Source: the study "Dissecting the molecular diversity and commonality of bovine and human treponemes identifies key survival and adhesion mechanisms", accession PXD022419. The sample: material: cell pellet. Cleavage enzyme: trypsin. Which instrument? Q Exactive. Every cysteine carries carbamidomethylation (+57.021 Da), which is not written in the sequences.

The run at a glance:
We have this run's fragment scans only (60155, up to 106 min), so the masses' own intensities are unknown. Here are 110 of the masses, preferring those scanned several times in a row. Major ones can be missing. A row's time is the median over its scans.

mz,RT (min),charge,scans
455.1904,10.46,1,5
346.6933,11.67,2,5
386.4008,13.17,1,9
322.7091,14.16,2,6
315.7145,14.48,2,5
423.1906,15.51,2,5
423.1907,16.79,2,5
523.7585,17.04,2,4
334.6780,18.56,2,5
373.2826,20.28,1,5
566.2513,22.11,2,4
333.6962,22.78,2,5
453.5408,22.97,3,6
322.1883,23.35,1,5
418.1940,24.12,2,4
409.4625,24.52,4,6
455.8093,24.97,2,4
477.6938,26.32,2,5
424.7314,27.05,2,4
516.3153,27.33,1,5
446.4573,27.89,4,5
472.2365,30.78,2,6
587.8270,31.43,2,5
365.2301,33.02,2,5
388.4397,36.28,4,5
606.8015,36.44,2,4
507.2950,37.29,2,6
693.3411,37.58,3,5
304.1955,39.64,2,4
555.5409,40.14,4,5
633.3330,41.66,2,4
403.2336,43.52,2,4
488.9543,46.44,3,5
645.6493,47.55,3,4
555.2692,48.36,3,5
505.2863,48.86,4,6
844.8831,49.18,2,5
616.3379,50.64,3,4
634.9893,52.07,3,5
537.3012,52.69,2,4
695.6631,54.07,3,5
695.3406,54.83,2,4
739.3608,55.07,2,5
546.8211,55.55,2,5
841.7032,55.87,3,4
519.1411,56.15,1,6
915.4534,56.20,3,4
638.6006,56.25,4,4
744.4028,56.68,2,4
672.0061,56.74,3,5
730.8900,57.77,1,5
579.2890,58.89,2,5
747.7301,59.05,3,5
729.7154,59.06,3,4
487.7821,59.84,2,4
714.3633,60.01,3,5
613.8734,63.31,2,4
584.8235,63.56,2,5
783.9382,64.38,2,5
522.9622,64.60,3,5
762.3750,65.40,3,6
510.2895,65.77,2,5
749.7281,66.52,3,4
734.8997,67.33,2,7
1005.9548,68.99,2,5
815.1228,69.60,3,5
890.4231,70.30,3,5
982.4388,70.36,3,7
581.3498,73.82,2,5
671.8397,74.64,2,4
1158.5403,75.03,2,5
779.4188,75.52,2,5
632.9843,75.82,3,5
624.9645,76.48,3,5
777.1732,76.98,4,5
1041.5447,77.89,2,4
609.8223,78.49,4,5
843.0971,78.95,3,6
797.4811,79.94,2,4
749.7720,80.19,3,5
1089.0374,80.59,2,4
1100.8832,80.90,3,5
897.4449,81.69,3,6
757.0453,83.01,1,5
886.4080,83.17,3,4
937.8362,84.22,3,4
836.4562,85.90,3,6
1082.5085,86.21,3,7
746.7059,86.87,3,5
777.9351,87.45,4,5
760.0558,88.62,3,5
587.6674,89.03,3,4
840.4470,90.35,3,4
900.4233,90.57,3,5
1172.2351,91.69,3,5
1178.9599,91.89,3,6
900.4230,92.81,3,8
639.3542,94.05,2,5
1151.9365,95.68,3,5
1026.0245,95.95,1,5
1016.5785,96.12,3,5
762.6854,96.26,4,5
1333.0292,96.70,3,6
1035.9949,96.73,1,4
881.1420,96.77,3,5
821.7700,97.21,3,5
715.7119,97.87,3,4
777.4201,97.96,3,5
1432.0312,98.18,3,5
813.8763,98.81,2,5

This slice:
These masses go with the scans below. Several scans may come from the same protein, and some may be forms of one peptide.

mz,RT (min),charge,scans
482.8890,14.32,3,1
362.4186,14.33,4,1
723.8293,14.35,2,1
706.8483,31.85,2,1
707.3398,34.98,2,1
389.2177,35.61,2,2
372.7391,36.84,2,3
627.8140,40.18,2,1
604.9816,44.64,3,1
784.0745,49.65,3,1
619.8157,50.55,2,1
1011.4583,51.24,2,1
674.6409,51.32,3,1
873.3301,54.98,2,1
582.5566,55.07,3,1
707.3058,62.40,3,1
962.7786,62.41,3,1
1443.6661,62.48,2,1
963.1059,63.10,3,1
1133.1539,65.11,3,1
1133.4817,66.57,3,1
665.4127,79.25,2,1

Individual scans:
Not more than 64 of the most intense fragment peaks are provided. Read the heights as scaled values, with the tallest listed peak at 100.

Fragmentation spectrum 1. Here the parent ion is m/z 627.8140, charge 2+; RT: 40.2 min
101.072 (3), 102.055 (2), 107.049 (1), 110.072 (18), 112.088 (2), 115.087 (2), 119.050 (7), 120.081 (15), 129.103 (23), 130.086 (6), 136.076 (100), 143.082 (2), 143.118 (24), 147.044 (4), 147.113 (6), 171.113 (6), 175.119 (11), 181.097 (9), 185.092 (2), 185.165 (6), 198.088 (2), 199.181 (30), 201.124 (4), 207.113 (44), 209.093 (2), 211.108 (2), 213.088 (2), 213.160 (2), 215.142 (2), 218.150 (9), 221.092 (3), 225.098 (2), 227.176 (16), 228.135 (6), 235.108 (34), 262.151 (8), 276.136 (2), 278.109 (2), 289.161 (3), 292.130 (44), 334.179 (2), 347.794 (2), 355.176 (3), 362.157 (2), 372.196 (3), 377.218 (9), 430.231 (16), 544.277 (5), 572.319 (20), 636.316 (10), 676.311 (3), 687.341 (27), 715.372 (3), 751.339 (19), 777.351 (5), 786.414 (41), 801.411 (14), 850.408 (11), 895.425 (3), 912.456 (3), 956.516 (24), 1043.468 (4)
Fragment annotation: 175.119 is y1 +R, 289.161 is y2 +N, 636.316 is y5 +TVM(+15.99), 751.339 is y6 +D, 850.408 is y7 +V, 235.108 is b2 +AY, 292.130 is b3 +G, 372.196 is y3-CH4SO, 572.319 is y5-CH4SO, 687.341 is y6-CH4SO, 786.414 is y7-CH4SO, 956.516 is y9-CH4SO, 801.411 is b8-H2O, 207.113 is a2, 143.118 is internal-GI-CO, 171.113 is internal-GI, 185.165 is internal-IV-CO, 201.124 is internal-TV, 213.160 is internal-IV, 221.092 is internal-YG, 112.088 is immonium R-NH3, 136.076 is immonium Y
Match: AYGIVDTVM(+15.99)NR [0.99]

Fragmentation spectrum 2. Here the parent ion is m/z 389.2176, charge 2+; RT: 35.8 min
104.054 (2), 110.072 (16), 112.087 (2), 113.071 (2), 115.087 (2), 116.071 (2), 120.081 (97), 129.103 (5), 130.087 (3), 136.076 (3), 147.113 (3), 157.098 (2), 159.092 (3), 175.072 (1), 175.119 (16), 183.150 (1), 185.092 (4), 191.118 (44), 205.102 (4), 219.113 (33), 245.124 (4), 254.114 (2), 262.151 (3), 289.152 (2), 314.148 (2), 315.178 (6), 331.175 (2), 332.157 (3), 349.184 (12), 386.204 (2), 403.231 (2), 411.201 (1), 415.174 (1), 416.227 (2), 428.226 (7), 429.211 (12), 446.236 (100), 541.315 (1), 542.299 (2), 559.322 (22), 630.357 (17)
Fragment annotation: 175.119 is y1 +R, 262.151 is y2 +S, 349.184 is y3 +S, 446.236 is y4 +P, 559.322 is y5 +L, 630.357 is y6 +A, 219.113 is b2 +FA, 245.124 is y2-NH3, 331.175 is y3-H2O, 332.157 is y3-NH3, 428.226 is y4-H2O, 429.211 is y4-NH3, 541.315 is y5-H2O, 542.299 is y5-NH3, 191.118 is a2, 157.098 is internal-PS-CO, 175.072 is internal-SS, 185.092 is internal-PS, 112.087 is immonium R-NH3, 120.081 is immonium F
Match: FALPSSR [0.99]

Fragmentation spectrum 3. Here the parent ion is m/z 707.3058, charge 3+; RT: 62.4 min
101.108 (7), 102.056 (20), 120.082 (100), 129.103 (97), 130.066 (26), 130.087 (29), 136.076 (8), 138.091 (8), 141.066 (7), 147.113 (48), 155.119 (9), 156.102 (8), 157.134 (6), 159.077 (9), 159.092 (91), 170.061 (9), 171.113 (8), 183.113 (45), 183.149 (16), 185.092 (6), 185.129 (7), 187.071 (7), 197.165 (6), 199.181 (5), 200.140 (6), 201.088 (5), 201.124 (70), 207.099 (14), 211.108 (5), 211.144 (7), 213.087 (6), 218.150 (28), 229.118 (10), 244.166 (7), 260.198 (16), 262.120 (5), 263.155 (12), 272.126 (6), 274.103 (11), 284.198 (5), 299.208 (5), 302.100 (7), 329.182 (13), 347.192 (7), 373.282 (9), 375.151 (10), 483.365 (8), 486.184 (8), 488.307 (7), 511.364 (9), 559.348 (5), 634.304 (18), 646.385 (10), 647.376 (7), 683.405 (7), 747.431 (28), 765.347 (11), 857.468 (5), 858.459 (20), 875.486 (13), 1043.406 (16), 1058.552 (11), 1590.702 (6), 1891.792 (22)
Fragment annotation: 147.113 is y1 +K, 218.150 is y2 +A, 347.192 is y3 +E, 634.304 is y6 +SAE, 765.347 is y7 +M, 1590.702 is y13, 1891.792 is y16 +ADD, 229.118 is b2 +EV, 129.103 is y1-H2O, 130.087 is y1-NH3, 200.140 is y2-H2O, 329.182 is y3-H2O, 211.108 is b2-H2O, 1043.406 is b9-H2O, 102.056 is a1, 201.124 is a2, 302.100 is internal-ADD, 101.108 is immonium K, 120.082 is immonium F
Match: EVADDMERDFFMSAEEAK [0.90]
Likely co-fragmented peptide: KVALVGDFNNWQTSADLLK [z=3] - 260.198 is y2, 299.208 is b3, 373.282 is y3, 488.307 is y4, 511.364 is b5, 559.348 is y5, 683.405 is b7, 747.431 is y7, 875.486 is y8

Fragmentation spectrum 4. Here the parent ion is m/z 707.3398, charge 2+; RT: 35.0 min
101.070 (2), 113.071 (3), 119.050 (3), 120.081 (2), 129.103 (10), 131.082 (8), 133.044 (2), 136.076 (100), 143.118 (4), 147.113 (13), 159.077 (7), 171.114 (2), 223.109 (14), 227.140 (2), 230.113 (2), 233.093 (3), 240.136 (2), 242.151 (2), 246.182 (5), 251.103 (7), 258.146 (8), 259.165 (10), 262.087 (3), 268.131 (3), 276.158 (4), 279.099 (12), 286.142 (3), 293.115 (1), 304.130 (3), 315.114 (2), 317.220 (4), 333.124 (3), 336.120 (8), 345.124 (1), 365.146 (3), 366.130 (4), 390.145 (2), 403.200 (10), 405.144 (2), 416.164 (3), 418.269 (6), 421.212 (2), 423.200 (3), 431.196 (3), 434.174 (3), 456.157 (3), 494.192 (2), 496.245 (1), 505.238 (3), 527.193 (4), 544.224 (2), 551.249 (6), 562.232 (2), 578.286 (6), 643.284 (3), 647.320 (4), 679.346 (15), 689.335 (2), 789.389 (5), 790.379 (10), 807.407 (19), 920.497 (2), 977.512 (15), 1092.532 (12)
Fragment annotation: 147.113 is y1 +K, 246.182 is y2 +V, 317.220 is y3 +A, 418.269 is y4 +T, 679.346 is y6 +TC, 807.407 is y7 +Q, 920.497 is y8 +I, 977.512 is y9 +G, 1092.532 is y10 +N(+0.98), 159.077 is b2 +AS, 494.192 is b5 +YN(+0.98)G, 129.103 is y1-H2O, 789.389 is y7-H2O, 790.379 is y7-NH3, 304.130 is b3-H2O, 131.082 is a2, 143.118 is internal-GI-CO, 171.114 is internal-GI, 223.109 is internal-SY-CO, 230.113 is internal-QT, 233.093 is internal-SY-H2O, 242.151 is internal-IQ, 251.103 is internal-SY, 262.087 is internal-TC, 279.099 is internal-YN(+0.98), 286.142 is internal-N(+0.98)GI, 315.114 is internal-CTA-H2O, 333.124 is internal-CTA, 336.120 is internal-YN(+0.98)G, 366.130 is internal-SYN(+0.98), 390.145 is internal-QTC, 434.174 is internal-TCTA, 133.044 is immonium C(cam), 136.076 is immonium Y
Match: ASYN(+0.98)GIQTCTAVK [0.99]

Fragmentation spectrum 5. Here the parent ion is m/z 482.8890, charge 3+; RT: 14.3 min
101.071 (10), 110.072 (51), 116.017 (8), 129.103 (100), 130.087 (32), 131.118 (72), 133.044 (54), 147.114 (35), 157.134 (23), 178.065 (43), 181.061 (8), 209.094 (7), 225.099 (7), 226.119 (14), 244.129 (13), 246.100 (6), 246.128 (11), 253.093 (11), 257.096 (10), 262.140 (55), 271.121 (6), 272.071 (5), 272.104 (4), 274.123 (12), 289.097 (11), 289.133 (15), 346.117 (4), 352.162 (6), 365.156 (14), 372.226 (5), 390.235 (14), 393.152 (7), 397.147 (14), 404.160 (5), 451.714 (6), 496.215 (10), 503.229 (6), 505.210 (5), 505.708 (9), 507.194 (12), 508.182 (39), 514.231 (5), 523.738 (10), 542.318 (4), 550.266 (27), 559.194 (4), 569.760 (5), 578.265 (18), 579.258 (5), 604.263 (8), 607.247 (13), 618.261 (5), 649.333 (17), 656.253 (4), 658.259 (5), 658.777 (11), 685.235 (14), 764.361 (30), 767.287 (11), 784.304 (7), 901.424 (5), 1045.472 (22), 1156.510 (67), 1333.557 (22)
Fragment annotation: 147.114 is y1 +K, 262.140 is y2 +D, 390.235 is y3 +K, 550.266 is y4 +C, 649.333 is y5 +V, 764.361 is y6 +D, 901.424 is y7 +H, 1045.472 is y9 +GS, 1333.557 is y11 +CQ, 274.123 is b2 +LC, 129.103 is y1-H2O, 130.087 is y1-NH3, 244.129 is y2-H2O, 372.226 is y3-H2O, 514.231 is y9-H2O++, 1156.510 is y10-NH3, 578.265 is y10-H2O++, 658.777 is y11-NH3++, 246.128 is a2, 225.099 is internal-SH, 253.093 is internal-HD, 289.097 is internal-CQ, 289.133 is internal-CK, 346.117 is internal-CQG, 352.162 is internal-HDV, 397.147 is internal-GSHD, 404.160 is internal-CKD, 503.229 is internal-DVCK, 101.071 is immonium Q, 110.072 is immonium H, 133.044 is immonium C(cam)
Match: LCQGSHDVCKDK [0.99]

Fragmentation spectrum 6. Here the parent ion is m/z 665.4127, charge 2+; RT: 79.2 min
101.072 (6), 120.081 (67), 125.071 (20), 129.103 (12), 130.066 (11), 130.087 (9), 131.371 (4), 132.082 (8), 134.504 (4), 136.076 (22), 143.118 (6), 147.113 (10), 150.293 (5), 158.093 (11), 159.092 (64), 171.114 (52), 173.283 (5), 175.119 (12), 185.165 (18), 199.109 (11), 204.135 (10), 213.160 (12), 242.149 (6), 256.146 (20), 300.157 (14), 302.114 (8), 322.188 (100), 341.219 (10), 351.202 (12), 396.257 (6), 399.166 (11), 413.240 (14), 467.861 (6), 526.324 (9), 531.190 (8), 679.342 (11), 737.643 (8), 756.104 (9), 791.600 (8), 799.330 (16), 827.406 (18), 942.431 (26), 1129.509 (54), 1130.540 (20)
Fragment annotation: no assignments
Match: unidentified

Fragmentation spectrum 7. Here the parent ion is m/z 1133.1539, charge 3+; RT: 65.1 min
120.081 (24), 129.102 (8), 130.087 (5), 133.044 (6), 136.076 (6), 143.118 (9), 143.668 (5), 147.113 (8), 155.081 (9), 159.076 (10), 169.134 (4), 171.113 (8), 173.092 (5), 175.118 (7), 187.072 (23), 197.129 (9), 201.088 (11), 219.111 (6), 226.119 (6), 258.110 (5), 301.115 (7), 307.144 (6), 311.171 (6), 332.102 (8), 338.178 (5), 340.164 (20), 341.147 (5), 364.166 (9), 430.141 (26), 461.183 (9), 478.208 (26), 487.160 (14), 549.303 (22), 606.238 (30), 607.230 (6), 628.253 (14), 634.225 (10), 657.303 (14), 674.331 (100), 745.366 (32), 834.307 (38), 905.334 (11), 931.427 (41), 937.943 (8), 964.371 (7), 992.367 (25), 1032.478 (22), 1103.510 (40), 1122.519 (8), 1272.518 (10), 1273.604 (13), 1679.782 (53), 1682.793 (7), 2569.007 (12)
Fragment annotation: 147.113 is y1 +K, 307.144 is y2 +C, 364.166 is y3 +G, 478.208 is y4 +N, 674.331 is y6 +PV, 745.366 is y7 +A, 931.427 is y9 +GE, 1032.478 is y10 +T, 1103.510 is y11 +A, 1273.604 is y13 +AV, 187.072 is b2 +DA, 129.102 is y1-H2O, 130.087 is y1-NH3, 461.183 is y4-NH3, 657.303 is y6-NH3, 159.076 is a2, 143.118 is internal-AV-CO, 155.081 is internal-PG, 169.134 is internal-PV-CO, 171.113 is internal-AV, 173.092 is internal-AT, 197.129 is internal-PV, 201.088 is internal-AE, 219.111 is internal-FA, 226.119 is internal-PGA, 258.110 is internal-GEA, 311.171 is internal-PVN, 332.102 is internal-NCG, 340.164 is internal-PGAN, 430.141 is internal-PGCD, 487.160 is internal-PGCDG, 634.225 is internal-PGCDGF, 120.081 is immonium F, 133.044 is immonium C(cam)
Match: DALPGANCGACGFPGCDGFAEAVATGEAPVNGCK [0.90]

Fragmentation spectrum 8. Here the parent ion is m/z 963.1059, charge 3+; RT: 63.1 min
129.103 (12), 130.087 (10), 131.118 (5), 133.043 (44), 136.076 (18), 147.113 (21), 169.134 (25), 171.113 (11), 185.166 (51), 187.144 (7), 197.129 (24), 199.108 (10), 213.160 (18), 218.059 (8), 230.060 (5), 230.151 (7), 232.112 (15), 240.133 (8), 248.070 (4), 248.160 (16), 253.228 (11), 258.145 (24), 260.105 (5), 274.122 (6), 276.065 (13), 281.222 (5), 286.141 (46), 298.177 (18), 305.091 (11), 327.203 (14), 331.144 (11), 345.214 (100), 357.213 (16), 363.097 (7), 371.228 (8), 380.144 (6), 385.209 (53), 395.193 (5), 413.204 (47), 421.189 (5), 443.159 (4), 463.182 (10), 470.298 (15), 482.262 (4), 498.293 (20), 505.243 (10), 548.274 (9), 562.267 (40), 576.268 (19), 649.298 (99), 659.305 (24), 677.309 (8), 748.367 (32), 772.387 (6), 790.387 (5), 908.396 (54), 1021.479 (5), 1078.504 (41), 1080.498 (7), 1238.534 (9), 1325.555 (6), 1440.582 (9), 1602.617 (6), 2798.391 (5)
Fragment annotation: 147.113 is y1 +K, 248.160 is y2 +T, 345.214 is y3 +P, 505.243 is y4 +C, 562.267 is y5 +G, 649.298 is y6 +S, 748.367 is y7 +V, 908.396 is y8 +C, 1021.479 is y9 +L, 1078.504 is y10 +G, 1238.534 is y11 +C, 1325.555 is y12 +S, 1440.582 is y13 +D, 213.160 is b2 +VI, 385.209 is b4 +N(+0.98)G, 498.293 is b5 +I, 129.103 is y1-H2O, 130.087 is y1-NH3, 230.151 is y2-H2O, 327.203 is y3-H2O, 185.166 is a2, 357.213 is a4, 470.298 is a5, 169.134 is internal-PV-CO, 171.113 is internal-GI, 197.129 is internal-PV, 199.108 is internal-PT, 218.059 is internal-CG, 230.060 is internal-SC-H2O, 232.112 is internal-CV-CO, 248.070 is internal-SC, 260.105 is internal-CV, 274.122 is internal-LC, 276.065 is internal-CD, 286.141 is internal-IN(+0.98)G, 298.177 is internal-PVT, 305.091 is internal-SCG, 331.144 is internal-CGL, 363.097 is internal-CDS, 380.144 is internal-TDY, 413.204 is internal-PVTD, 576.268 is internal-PVTDY, 133.043 is immonium C(cam), 136.076 is immonium Y
Match: VIN(+0.98)GIPVTDYTLCDSCGLCVSGCPTK [0.95]

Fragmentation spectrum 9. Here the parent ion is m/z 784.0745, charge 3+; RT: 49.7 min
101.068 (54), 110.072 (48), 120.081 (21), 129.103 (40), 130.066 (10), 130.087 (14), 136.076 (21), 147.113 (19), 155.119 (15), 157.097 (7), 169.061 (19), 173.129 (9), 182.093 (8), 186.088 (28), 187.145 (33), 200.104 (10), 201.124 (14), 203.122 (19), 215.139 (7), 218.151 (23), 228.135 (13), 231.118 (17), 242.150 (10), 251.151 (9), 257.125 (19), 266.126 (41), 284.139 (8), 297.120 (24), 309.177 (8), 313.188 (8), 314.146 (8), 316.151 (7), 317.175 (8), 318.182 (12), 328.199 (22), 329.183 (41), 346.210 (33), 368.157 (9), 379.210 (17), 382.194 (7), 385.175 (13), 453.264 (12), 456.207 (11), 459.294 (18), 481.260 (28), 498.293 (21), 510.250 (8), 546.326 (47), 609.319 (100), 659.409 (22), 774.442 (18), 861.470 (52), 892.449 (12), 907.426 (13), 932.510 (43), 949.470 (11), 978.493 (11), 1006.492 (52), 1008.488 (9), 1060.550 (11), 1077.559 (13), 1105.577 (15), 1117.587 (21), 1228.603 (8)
Fragment annotation: 147.113 is y1 +K, 218.151 is y2 +A, 346.210 is y3 +Q, 459.294 is y4 +I, 546.326 is y5 +S, 659.409 is y6 +I, 774.442 is y7 +D, 861.470 is y8 +S, 932.510 is y9 +A, 1117.587 is y11 +GQ, 231.118 is b2 +VM, 481.260 is b4 +IH, 609.319 is b5 +Q, 892.449 is b7 +PW, 949.470 is b8 +G, 1006.492 is b9 +G, 1105.577 is b10 +V, 129.103 is y1-H2O, 130.087 is y1-NH3, 201.124 is y2-NH3, 328.199 is y3-H2O, 329.183 is y3-NH3, 379.210 is y7-NH3++, 203.122 is a2, 453.264 is a4, 157.097 is internal-GV, 186.088 is internal-QG, 200.104 is internal-QA, 228.135 is internal-VQ, 242.150 is internal-IQ, 251.151 is internal-IH, 257.125 is internal-GQA, 266.126 is internal-HQ, 284.139 is internal-PW, 313.188 is internal-IQA, 314.146 is internal-QGQ, 316.151 is internal-SDI, 382.194 is internal-MIH, 510.250 is internal-MIHQ, 110.072 is immonium H
Match: VMIHQPWGGVQGQASDISIQAK [0.99]

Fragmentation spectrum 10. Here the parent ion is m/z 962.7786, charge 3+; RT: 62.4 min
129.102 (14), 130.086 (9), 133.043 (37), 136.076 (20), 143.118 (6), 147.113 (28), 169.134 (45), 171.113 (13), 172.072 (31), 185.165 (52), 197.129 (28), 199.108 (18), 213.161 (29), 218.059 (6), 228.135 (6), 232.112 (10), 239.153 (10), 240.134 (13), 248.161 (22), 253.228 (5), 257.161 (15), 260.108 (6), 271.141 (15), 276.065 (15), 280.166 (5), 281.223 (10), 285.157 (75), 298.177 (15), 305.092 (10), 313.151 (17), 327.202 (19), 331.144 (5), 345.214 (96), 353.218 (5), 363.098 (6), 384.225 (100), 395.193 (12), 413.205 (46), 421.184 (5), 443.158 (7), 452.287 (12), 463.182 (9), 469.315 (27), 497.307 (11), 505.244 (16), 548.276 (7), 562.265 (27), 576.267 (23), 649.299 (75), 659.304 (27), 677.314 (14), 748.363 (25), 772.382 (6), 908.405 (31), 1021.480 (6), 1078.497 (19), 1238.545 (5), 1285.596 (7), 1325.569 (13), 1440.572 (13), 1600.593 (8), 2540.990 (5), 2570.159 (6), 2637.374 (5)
Compared with scan 8, the neutral mass is about 0.98 Da lighter. The peaks in common include that scan's y6, y7, y8, y9, y10, y11, y12 and y13. Moved by the same mass: scan 8's b4 to 384.225, b5 to 497.307.
Fragment annotation: 147.113 is y1 +K, 248.161 is y2 +T, 345.214 is y3 +P, 505.244 is y4 +C, 562.265 is y5 +G, 649.299 is y6 +S, 748.363 is y7 +V, 908.405 is y8 +C, 1021.480 is y9 +L, 1078.497 is y10 +G, 1238.545 is y11 +C, 1325.569 is y12 +S, 1440.572 is y13 +D, 213.161 is b2 +VI, 327.202 is b3 +N, 384.225 is b4 +G, 497.307 is b5 +I, 129.102 is y1-H2O, 130.086 is y1-NH3, 185.165 is a2, 469.315 is a5, 143.118 is internal-GI-CO, 169.134 is internal-PV-CO, 171.113 is internal-GI, 172.072 is internal-NG, 197.129 is internal-PV, 199.108 is internal-PT, 218.059 is internal-CG, 228.135 is internal-IN, 232.112 is internal-CV-CO, 260.108 is internal-CV, 276.065 is internal-CD, 280.166 is internal-PVT-H2O, 285.157 is internal-ING, 298.177 is internal-PVT, 305.092 is internal-SCG, 331.144 is internal-CGL, 363.098 is internal-CDS, 413.205 is internal-PVTD, 576.267 is internal-PVTDY, 677.314 is internal-PVTDYT, 133.043 is immonium C(cam), 136.076 is immonium Y
Match: VINGIPVTDYTLCDSCGLCVSGCPTK [0.99]

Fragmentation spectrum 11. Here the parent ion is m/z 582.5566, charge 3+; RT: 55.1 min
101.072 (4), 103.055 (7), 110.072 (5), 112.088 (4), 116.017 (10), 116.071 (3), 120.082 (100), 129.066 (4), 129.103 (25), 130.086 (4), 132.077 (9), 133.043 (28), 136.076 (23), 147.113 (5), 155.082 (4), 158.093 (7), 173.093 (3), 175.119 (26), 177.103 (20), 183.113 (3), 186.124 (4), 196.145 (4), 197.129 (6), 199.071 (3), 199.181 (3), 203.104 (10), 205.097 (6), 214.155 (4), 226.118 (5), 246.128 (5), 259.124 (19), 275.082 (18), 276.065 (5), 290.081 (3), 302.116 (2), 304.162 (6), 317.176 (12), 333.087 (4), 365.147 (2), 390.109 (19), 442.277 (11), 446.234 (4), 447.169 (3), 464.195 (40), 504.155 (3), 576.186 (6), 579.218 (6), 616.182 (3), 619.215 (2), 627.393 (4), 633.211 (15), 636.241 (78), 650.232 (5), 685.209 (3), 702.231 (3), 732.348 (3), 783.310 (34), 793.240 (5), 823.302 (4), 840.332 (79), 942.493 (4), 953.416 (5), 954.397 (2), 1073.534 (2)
Fragment annotation: 175.119 is y1 +R, 304.162 is y2 +E, 464.195 is y3 +C, 579.218 is y4 +D, 636.241 is y5 +G, 783.310 is y6 +F, 840.332 is y7 +G, 953.416 is y8 +I, 275.082 is b2 +NC, 390.109 is b3 +D, 576.186 is b4 +W, 633.211 is b5 +G, 793.240 is b6 +C, 158.093 is y1-NH3, 447.169 is y3-NH3, 619.215 is y5-NH3, 823.302 is y7-NH3, 616.182 is b5-NH3, 177.103 is internal-GF-CO, 205.097 is internal-GF, 276.065 is internal-CD, 290.081 is internal-CE, 302.116 is internal-DW, 333.087 is internal-GDC, 112.088 is immonium R-NH3, 120.082 is immonium F, 133.043 is immonium C(cam)
Match: NCDWGCIGFGDCER [0.99]

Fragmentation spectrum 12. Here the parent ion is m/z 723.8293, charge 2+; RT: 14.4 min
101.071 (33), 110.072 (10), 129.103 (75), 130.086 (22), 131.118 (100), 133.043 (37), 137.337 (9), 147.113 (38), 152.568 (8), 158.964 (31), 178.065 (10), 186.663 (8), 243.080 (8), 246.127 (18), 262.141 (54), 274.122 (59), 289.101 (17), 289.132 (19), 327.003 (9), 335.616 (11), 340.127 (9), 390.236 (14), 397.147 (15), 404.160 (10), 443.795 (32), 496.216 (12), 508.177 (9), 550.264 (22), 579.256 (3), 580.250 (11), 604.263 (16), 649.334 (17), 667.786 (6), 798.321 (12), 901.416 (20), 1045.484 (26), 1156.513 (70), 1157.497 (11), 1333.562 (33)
Same neutral mass as scan 5, at another charge and at about the same time. The peaks in common include that scan's y1, y2, y3, y4, y5, y7, y9 and y11.
Fragment annotation: 147.113 is y1 +K, 262.141 is y2 +D, 390.236 is y3 +K, 550.264 is y4 +C, 649.334 is y5 +V, 901.416 is y7 +HD, 1045.484 is y9 +GS, 1333.562 is y11 +CQ, 274.122 is b2 +LC, 798.321 is b7, 129.103 is y1-H2O, 130.086 is y1-NH3, 1156.513 is y10-NH3, 246.127 is a2, 289.132 is internal-CK, 340.127 is internal-SHD, 397.147 is internal-GSHD, 404.160 is internal-CKD, 101.071 is immonium Q, 110.072 is immonium H, 133.043 is immonium C(cam)
Match: LCQGSHDVCKDK [0.99]

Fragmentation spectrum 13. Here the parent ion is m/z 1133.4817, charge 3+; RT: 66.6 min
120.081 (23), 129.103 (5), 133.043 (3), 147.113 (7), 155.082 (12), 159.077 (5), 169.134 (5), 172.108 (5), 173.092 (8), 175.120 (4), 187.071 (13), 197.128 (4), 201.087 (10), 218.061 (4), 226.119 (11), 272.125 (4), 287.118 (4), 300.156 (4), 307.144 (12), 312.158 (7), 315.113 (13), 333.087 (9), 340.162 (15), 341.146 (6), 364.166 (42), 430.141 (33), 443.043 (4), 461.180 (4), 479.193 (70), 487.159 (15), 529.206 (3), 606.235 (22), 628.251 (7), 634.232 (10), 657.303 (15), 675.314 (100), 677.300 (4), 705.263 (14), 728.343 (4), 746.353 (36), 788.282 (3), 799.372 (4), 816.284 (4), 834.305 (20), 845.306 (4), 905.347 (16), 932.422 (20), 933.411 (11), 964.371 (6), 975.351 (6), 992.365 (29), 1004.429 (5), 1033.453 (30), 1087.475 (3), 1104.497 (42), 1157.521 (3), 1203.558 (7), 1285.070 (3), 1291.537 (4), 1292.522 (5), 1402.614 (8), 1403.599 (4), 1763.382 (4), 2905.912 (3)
Compared with scan 7, the neutral mass is about 0.98 Da heavier. The peaks in common include that scan's b2, y1, y2 and y3. Moved by the same mass: scan 7's y4 to 479.193, y6 to 675.314, y7 to 746.353, y9 to 932.422, y10 to 1033.453.
Fragment annotation: 147.113 is y1 +K, 307.144 is y2 +C, 364.166 is y3 +G, 479.193 is y4 +N(+0.98), 675.314 is y6 +PV, 746.353 is y7 +A, 932.422 is y9 +GE, 1033.453 is y10 +T, 1104.497 is y11 +A, 1203.558 is y12 +V, 187.071 is b2 +DA, 300.156 is b3 +L, 1291.537 is b13, 129.103 is y1-H2O, 461.180 is y4-H2O, 1087.475 is y11-NH3, 159.077 is a2, 155.082 is internal-PG, 169.134 is internal-PV-CO, 173.092 is internal-AT, 197.128 is internal-PV, 201.087 is internal-AE, 218.061 is internal-CG, 226.119 is internal-PGA, 272.125 is internal-AEA, 312.158 is internal-PVN(+0.98), 315.113 is internal-PGC, 333.087 is internal-GCD, 340.162 is internal-PGAN, 430.141 is internal-PGCD, 487.159 is internal-PGCDG, 529.206 is internal-PVN(+0.98)GC, 634.232 is internal-PGCDGF, 120.081 is immonium F, 133.043 is immonium C(cam)
Match: DALPGANCGACGFPGCDGFAEAVATGEAPVN(+0.98)GCK [0.90]

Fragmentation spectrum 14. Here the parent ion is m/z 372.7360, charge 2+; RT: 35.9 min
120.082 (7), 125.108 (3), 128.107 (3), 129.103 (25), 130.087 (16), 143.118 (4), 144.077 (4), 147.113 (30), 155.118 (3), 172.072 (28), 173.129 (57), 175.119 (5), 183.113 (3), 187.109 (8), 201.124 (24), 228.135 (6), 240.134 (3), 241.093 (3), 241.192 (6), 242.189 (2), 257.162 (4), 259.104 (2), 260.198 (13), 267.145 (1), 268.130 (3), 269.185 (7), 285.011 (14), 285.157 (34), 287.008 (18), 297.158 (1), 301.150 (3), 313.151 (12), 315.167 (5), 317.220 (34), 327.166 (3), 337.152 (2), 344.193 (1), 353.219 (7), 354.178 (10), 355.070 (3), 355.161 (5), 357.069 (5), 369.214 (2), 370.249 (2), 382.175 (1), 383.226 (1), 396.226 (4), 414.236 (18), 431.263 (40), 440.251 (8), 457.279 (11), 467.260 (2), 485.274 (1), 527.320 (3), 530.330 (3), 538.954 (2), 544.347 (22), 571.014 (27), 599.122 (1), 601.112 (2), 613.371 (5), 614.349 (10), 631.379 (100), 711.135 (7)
Fragment annotation: 147.113 is y1 +K, 260.198 is y2 +L, 317.220 is y3 +G, 431.263 is y4 +N, 544.347 is y5 +I, 631.379 is y6 +S, 201.124 is b2 +IS, 485.274 is b5 +ING, 129.103 is y1-H2O, 130.087 is y1-NH3, 242.189 is y2-H2O, 414.236 is y4-NH3, 527.320 is y5-NH3, 613.371 is y6-H2O, 614.349 is y6-NH3, 183.113 is b2-H2O, 467.260 is b5-H2O, 173.129 is a2, 457.279 is a5, 144.077 is internal-NG-CO, 172.072 is internal-NG, 228.135 is internal-IN, 285.157 is internal-ING, 297.158 is internal-SIN-H2O, 315.167 is internal-SIN
Match: ISINGLK [0.95]

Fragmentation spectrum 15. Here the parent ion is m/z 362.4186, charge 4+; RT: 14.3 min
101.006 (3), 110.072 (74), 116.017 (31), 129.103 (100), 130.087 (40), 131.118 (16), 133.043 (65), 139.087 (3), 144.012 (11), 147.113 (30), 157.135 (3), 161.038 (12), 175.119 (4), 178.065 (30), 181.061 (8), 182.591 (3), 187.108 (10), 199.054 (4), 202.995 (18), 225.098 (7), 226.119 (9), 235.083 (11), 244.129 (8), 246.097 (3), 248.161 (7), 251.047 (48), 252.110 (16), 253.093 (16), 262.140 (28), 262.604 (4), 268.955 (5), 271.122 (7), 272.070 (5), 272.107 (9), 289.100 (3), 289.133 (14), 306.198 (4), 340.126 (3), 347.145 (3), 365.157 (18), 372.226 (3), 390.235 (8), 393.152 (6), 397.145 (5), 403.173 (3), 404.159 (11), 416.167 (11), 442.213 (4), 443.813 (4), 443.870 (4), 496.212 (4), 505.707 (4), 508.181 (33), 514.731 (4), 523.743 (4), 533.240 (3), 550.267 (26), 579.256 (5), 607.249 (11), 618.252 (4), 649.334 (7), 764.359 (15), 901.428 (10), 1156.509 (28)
The same neutral mass as scan 5, at another charge and at about the same time. Recurring here: scan 5's y1, y2, y3, y4, y5, y6 and y7.
Fragment annotation: 147.113 is y1 +K, 262.140 is y2 +D, 390.235 is y3 +K, 550.267 is y4 +C, 649.334 is y5 +V, 764.359 is y6 +D, 901.428 is y7 +H, 129.103 is y1-H2O, 130.087 is y1-NH3, 244.129 is y2-H2O, 372.226 is y3-H2O, 187.108 is y3-NH3++, 533.240 is y4-NH3, 442.213 is y7-H2O++, 514.731 is y9-NH3++, 1156.509 is y10-NH3, 340.126 is internal-SHD, 397.145 is internal-GSHD, 404.159 is internal-CKD, 110.072 is immonium H, 133.043 is immonium C(cam)
Match: LCQGSHDVCKDK [0.99]

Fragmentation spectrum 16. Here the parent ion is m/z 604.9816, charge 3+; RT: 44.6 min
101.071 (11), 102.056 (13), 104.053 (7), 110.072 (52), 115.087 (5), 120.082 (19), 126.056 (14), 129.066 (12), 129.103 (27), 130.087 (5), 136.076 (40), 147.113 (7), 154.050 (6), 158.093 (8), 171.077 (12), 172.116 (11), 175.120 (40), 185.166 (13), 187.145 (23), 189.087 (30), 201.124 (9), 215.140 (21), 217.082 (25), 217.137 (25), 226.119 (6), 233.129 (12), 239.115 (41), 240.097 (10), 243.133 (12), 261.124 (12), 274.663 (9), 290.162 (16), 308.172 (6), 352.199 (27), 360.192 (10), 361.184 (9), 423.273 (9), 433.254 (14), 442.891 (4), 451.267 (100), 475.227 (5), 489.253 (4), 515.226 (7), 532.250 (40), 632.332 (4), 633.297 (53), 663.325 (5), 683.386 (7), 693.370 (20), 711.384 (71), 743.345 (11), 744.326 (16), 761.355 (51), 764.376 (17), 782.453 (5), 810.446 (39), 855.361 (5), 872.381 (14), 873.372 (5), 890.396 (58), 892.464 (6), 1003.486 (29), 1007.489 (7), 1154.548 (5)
Fragment annotation: 175.120 is y1 +R, 361.184 is y3 +GE, 475.227 is y4 +N, 532.250 is y5 +G, 633.297 is y6 +T, 761.355 is y7 +Q, 890.396 is y8 +E, 1003.486 is y9 +I, 239.115 is b2 +HT, 352.199 is b3 +L, 451.267 is b4 +V, 274.663 is b5++ +P, 711.384 is b6 +Y, 810.446 is b7 +V, 158.093 is y1-NH3, 515.226 is y5-NH3, 743.345 is y7-H2O, 744.326 is y7-NH3, 872.381 is y8-H2O, 873.372 is y8-NH3, 433.254 is b4-H2O, 693.370 is b6-H2O, 423.273 is a4, 683.386 is a6, 782.453 is a7, 187.145 is internal-TL-CO, 215.140 is internal-TL, 233.129 is internal-PY-CO, 243.133 is internal-IE, 261.124 is internal-PY, 360.192 is internal-VPY, 101.071 is immonium Q, 102.056 is immonium E, 110.072 is immonium H, 136.076 is immonium Y
Match: HTLVPYVIEQTGNGER [0.99]

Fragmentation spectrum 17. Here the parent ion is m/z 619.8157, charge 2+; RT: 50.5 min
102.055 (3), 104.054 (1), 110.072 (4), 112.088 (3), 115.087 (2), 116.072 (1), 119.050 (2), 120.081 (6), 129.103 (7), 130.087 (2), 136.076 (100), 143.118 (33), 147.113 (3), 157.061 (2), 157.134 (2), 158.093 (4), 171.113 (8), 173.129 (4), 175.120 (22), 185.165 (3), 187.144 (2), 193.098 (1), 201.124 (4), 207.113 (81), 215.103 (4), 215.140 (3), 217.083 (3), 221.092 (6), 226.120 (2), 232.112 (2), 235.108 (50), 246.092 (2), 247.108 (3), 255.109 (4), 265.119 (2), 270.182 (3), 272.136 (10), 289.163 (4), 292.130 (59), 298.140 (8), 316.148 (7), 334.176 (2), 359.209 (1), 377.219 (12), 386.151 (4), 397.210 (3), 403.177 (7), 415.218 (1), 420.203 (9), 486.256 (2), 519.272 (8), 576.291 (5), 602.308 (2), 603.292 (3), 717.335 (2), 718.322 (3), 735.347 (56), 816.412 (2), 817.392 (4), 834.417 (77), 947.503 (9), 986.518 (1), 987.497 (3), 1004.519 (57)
Against scan 1, this peptide measures about 16.00 Da lighter. Shared peaks include that scan's b2, b3, y1 and y2. Moved by the same mass: that scan's y6 to 735.347, y7 to 834.417.
Fragment annotation: 175.120 is y1 +R, 289.163 is y2 +N, 420.203 is y3 +M, 519.272 is y4 +V, 735.347 is y6 +DT, 834.417 is y7 +V, 947.503 is y8 +I, 1004.519 is y9 +G, 235.108 is b2 +AY, 292.130 is b3 +G, 158.093 is y1-NH3, 272.136 is y2-NH3, 403.177 is y3-NH3, 602.308 is y5-H2O, 603.292 is y5-NH3, 717.335 is y6-H2O, 718.322 is y6-NH3, 816.412 is y7-H2O, 817.392 is y7-NH3, 986.518 is y9-H2O, 987.497 is y9-NH3, 207.113 is a2, 143.118 is internal-GI-CO, 171.113 is internal-GI, 173.129 is internal-TV-CO, 193.098 is internal-YG-CO, 201.124 is internal-TV, 215.103 is internal-VD, 217.083 is internal-DT, 221.092 is internal-YG, 246.092 is internal-MN, 270.182 is internal-GIV, 298.140 is internal-VDT-H2O, 316.148 is internal-VDT, 334.176 is internal-YGI, 415.218 is internal-VDTV, 104.054 is immonium M, 112.088 is immonium R-NH3, 136.076 is immonium Y
Match: AYGIVDTVMNR [0.99]

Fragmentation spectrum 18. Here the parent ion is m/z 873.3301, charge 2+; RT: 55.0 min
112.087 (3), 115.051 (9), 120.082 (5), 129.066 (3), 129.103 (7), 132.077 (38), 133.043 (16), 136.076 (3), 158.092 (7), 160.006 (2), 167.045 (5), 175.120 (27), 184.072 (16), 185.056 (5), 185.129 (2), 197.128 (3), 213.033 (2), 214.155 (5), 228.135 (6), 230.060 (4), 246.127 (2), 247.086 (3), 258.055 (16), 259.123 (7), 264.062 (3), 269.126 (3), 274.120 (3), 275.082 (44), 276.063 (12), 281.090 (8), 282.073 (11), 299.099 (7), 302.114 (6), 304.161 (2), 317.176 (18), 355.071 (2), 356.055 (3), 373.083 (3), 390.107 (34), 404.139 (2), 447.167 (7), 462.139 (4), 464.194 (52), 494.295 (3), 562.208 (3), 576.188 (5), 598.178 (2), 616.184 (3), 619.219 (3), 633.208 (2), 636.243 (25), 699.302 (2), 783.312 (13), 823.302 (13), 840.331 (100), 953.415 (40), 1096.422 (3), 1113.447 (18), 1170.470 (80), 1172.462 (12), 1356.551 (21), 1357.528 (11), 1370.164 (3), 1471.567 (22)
The same neutral mass as scan 11, at another charge and at about the same time. The peaks in common include scan 11's b5, y1, y2, y3, y5, y6, y7 and y8.
Fragment annotation: 175.120 is y1 +R, 304.161 is y2 +E, 464.194 is y3 +C, 636.243 is y5 +GD, 783.312 is y6 +F, 840.331 is y7 +G, 953.415 is y8 +I, 1113.447 is y9 +C, 1170.470 is y10 +G, 1356.551 is y11 +W, 1471.567 is y12 +D, 275.082 is b2 +NC, 390.107 is b3 +D, 576.188 is b4 +W, 633.208 is b5 +G, 158.092 is y1-NH3, 447.167 is y3-NH3, 619.219 is y5-NH3, 823.302 is y7-NH3, 1096.422 is y9-NH3, 258.055 is b2-NH3, 373.083 is b3-NH3, 616.184 is b5-NH3, 247.086 is a2, 246.127 is internal-CI-CO, 274.120 is internal-CI, 276.063 is internal-CD, 302.114 is internal-DW, 404.139 is internal-WGC, 112.087 is immonium R-NH3, 120.082 is immonium F, 133.043 is immonium C(cam)
Match: NCDWGCIGFGDCER [0.99]

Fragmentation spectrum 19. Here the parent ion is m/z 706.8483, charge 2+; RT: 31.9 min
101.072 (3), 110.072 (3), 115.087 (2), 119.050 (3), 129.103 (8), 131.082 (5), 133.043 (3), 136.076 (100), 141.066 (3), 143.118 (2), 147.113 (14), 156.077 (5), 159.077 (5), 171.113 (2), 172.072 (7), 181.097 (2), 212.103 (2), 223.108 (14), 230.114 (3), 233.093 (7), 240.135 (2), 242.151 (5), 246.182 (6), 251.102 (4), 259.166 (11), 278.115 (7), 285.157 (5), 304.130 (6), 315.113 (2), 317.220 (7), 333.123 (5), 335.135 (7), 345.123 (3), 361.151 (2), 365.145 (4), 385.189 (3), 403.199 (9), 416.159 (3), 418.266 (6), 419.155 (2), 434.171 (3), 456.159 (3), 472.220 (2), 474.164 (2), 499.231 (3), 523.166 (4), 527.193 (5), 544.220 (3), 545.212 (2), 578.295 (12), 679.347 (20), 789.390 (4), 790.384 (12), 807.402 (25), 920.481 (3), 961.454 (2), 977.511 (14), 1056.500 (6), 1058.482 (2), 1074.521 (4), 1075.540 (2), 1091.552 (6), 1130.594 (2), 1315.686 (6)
Relative to scan 4, the neutral mass is about 0.98 Da lighter. Shared peaks include that scan's y1, y2, y3, y4, y6, y7, y8 and y9. Moved by the same mass: that scan's y10 to 1091.552.
Fragment annotation: 147.113 is y1 +K, 246.182 is y2 +V, 317.220 is y3 +A, 418.266 is y4 +T, 578.295 is y5 +C, 679.347 is y6 +T, 807.402 is y7 +Q, 920.481 is y8 +I, 977.511 is y9 +G, 1091.552 is y10 +N, 159.077 is b2 +AS, 129.103 is y1-H2O, 789.390 is y7-H2O, 790.384 is y7-NH3, 1074.521 is y10-NH3, 141.066 is b2-H2O, 304.130 is b3-H2O, 419.155 is b4-NH3, 131.082 is a2, 143.118 is internal-GI-CO, 171.113 is internal-GI, 172.072 is internal-NG, 212.103 is internal-QT-H2O, 223.108 is internal-SY-CO, 230.114 is internal-QT, 233.093 is internal-SY-H2O, 242.151 is internal-IQ, 251.102 is internal-SY, 278.115 is internal-YN, 285.157 is internal-NGI, 315.113 is internal-CTA-H2O, 333.123 is internal-CTA, 335.135 is internal-YNG, 365.145 is internal-SYN, 434.171 is internal-TCTA, 101.072 is immonium Q, 133.043 is immonium C(cam), 136.076 is immonium Y
Match: ASYNGIQTCTAVK [0.99]

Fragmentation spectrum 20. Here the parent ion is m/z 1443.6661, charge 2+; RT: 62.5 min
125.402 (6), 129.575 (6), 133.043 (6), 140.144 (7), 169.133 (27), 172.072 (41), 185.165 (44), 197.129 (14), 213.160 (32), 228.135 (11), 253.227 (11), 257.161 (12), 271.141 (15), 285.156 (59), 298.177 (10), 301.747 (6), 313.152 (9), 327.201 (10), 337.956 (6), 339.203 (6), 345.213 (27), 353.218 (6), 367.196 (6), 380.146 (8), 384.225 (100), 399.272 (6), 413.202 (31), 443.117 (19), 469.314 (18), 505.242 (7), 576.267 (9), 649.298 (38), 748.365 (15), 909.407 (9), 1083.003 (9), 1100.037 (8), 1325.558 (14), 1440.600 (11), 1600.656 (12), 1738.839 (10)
The same neutral mass as scan 10, in a different charge state and at about the same time. The peaks in common include scan 10's b3, b4, y3, y4, y6, y7, y12 and y13.
Fragment annotation: 345.213 is y3 +PTK, 505.242 is y4 +C, 649.298 is y6 +SG, 748.365 is y7 +V, 1325.558 is y12, 1440.600 is y13 +D, 213.160 is b2 +VI, 327.201 is b3 +N, 384.225 is b4 +G, 367.196 is b4-NH3, 185.165 is a2, 169.133 is internal-PV-CO, 172.072 is internal-NG, 197.129 is internal-PV, 228.135 is internal-IN, 285.156 is internal-ING, 298.177 is internal-PVT, 380.146 is internal-TDY, 413.202 is internal-PVTD, 576.267 is internal-PVTDY, 133.043 is immonium C(cam)
Match: VINGIPVTDYTLCDSCGLCVSGCPTK [0.90]

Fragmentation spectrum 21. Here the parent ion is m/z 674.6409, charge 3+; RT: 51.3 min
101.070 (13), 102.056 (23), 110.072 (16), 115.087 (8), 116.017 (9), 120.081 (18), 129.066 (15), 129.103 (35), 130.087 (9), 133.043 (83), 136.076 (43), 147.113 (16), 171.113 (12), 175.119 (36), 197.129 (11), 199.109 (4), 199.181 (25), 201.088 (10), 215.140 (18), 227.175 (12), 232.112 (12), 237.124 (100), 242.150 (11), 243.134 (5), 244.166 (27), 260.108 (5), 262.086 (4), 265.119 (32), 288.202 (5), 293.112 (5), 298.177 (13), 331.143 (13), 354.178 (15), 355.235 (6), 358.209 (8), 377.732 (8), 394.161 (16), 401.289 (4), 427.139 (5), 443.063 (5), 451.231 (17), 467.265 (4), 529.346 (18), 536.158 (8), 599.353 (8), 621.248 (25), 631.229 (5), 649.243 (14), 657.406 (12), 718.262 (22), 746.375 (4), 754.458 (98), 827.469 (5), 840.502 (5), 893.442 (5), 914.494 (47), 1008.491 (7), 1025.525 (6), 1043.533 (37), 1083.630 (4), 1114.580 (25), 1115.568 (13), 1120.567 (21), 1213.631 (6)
Fragment annotation: 175.119 is y1 +R, 288.202 is y2 +L, 401.289 is y3 +I, 529.346 is y4 +Q, 657.406 is y5 +Q, 754.458 is y6 +P, 377.732 is y6++, 914.494 is y7 +C, 1043.533 is y8 +E, 1114.580 is y9 +A, 1213.631 is y10 +V, 262.086 is b2 +CT, 536.158 is b5 +GCG, 649.243 is b6 +I, 1025.525 is y8-H2O, 631.229 is b6-H2O, 133.043 is a1, 621.248 is a6, 331.143 is internal-CGI, 354.178 is internal-PQQ, 355.235 is internal-QIL, 467.265 is internal-PQQI, 101.070 is immonium Q, 102.056 is immonium E
Match: CTGCGICVAECPQQILR [0.99]

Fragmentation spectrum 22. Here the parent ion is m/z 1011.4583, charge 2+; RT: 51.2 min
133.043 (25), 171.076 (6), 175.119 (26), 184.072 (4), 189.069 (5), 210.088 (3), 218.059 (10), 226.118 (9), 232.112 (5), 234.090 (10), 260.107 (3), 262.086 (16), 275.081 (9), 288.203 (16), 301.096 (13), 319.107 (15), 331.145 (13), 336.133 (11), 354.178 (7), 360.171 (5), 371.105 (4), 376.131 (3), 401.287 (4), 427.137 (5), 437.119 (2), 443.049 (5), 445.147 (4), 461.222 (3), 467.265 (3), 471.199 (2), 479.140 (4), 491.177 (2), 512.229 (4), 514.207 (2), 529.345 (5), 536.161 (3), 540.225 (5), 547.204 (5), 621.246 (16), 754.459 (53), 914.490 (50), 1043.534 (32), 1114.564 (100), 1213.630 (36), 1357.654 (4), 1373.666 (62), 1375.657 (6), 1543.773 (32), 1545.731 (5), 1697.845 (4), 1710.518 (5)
The same neutral mass as scan 21, at another charge and at about the same time. The peaks in common include that scan's y2, y3, y4, y6, y7, y8, y9 and y10.
Fragment annotation: 175.119 is y1 +R, 288.203 is y2 +L, 401.287 is y3 +I, 529.345 is y4 +Q, 754.459 is y6 +PQ, 914.490 is y7 +C, 1043.534 is y8 +E, 1114.564 is y9 +A, 1213.630 is y10 +V, 1373.666 is y11 +C, 1543.773 is y13 +GI, 262.086 is b2 +CT, 319.107 is b3 +G, 479.140 is b4 +C, 536.161 is b5 +G, 301.096 is b3-H2O, 133.043 is a1, 234.090 is a2, 218.059 is internal-GC, 226.118 is internal-PQ, 232.112 is internal-CV-CO, 260.107 is internal-CV, 275.081 is internal-GCG, 331.145 is internal-CGI, 354.178 is internal-PQQ, 376.131 is internal-TGCG, 467.265 is internal-PQQI, 491.177 is internal-CGIC, 514.207 is internal-CPQQ
Match: CTGCGICVAECPQQILR [0.99]

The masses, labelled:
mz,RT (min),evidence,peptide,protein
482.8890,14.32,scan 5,LCQGSHDVCKDK,rnfB
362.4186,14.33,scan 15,LCQGSHDVCKDK,rnfB
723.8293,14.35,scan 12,LCQGSHDVCKDK,rnfB
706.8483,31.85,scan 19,ASYNGIQTCTAVK,rnfB
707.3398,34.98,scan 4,ASYN(+0.98)GIQTCTAVK,rnfB
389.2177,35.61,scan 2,FALPSSR,clpP
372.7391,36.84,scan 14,ISINGLK,rnfB
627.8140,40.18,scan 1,AYGIVDTVM(+15.99)NR,clpP
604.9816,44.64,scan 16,HTLVPYVIEQTGNGER,clpP
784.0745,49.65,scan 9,VMIHQPWGGVQGQASDISIQAK,clpP
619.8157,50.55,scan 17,AYGIVDTVMNR,clpP
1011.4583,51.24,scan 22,CTGCGICVAECPQQILR,rnfB
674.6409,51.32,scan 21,CTGCGICVAECPQQILR,rnfB
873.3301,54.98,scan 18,NCDWGCIGFGDCER,rnfB
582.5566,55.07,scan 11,NCDWGCIGFGDCER,rnfB
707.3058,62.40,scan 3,EVADDMERDFFMSAEEAK,clpP
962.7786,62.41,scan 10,VINGIPVTDYTLCDSCGLCVSGCPTK,rnfB
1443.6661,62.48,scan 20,VINGIPVTDYTLCDSCGLCVSGCPTK,rnfB
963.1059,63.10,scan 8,VIN(+0.98)GIPVTDYTLCDSCGLCVSGCPTK,rnfB
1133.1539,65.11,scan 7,DALPGANCGACGFPGCDGFAEAVATGEAPVNGCK,rnfB
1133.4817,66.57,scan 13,DALPGANCGACGFPGCDGFAEAVATGEAPVN(+0.98)GCK,rnfB
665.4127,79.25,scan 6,unassigned,-

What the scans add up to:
- Scans 1, 2, 3, 9, 16 and 17: 5 peptides of ATP-dependent Clp protease proteolytic subunit (clpP, A0A0B7GTQ8, Treponema phagedenis). These scans cover residues 6-21, 118-146 and 169-197 of its 203 residues.
- Scans 4, 5, 7, 8, 10, 11, 12, 13, 14, 15, 18, 19, 20, 21 and 22: 7 peptides of Ion-translocating oxidoreductase complex subunit B (rnfB, A0AAE6IX08, Treponema phagedenis). These scans cover residues 42-75, 103-148, 170-186 and 234-259 of its 280 residues.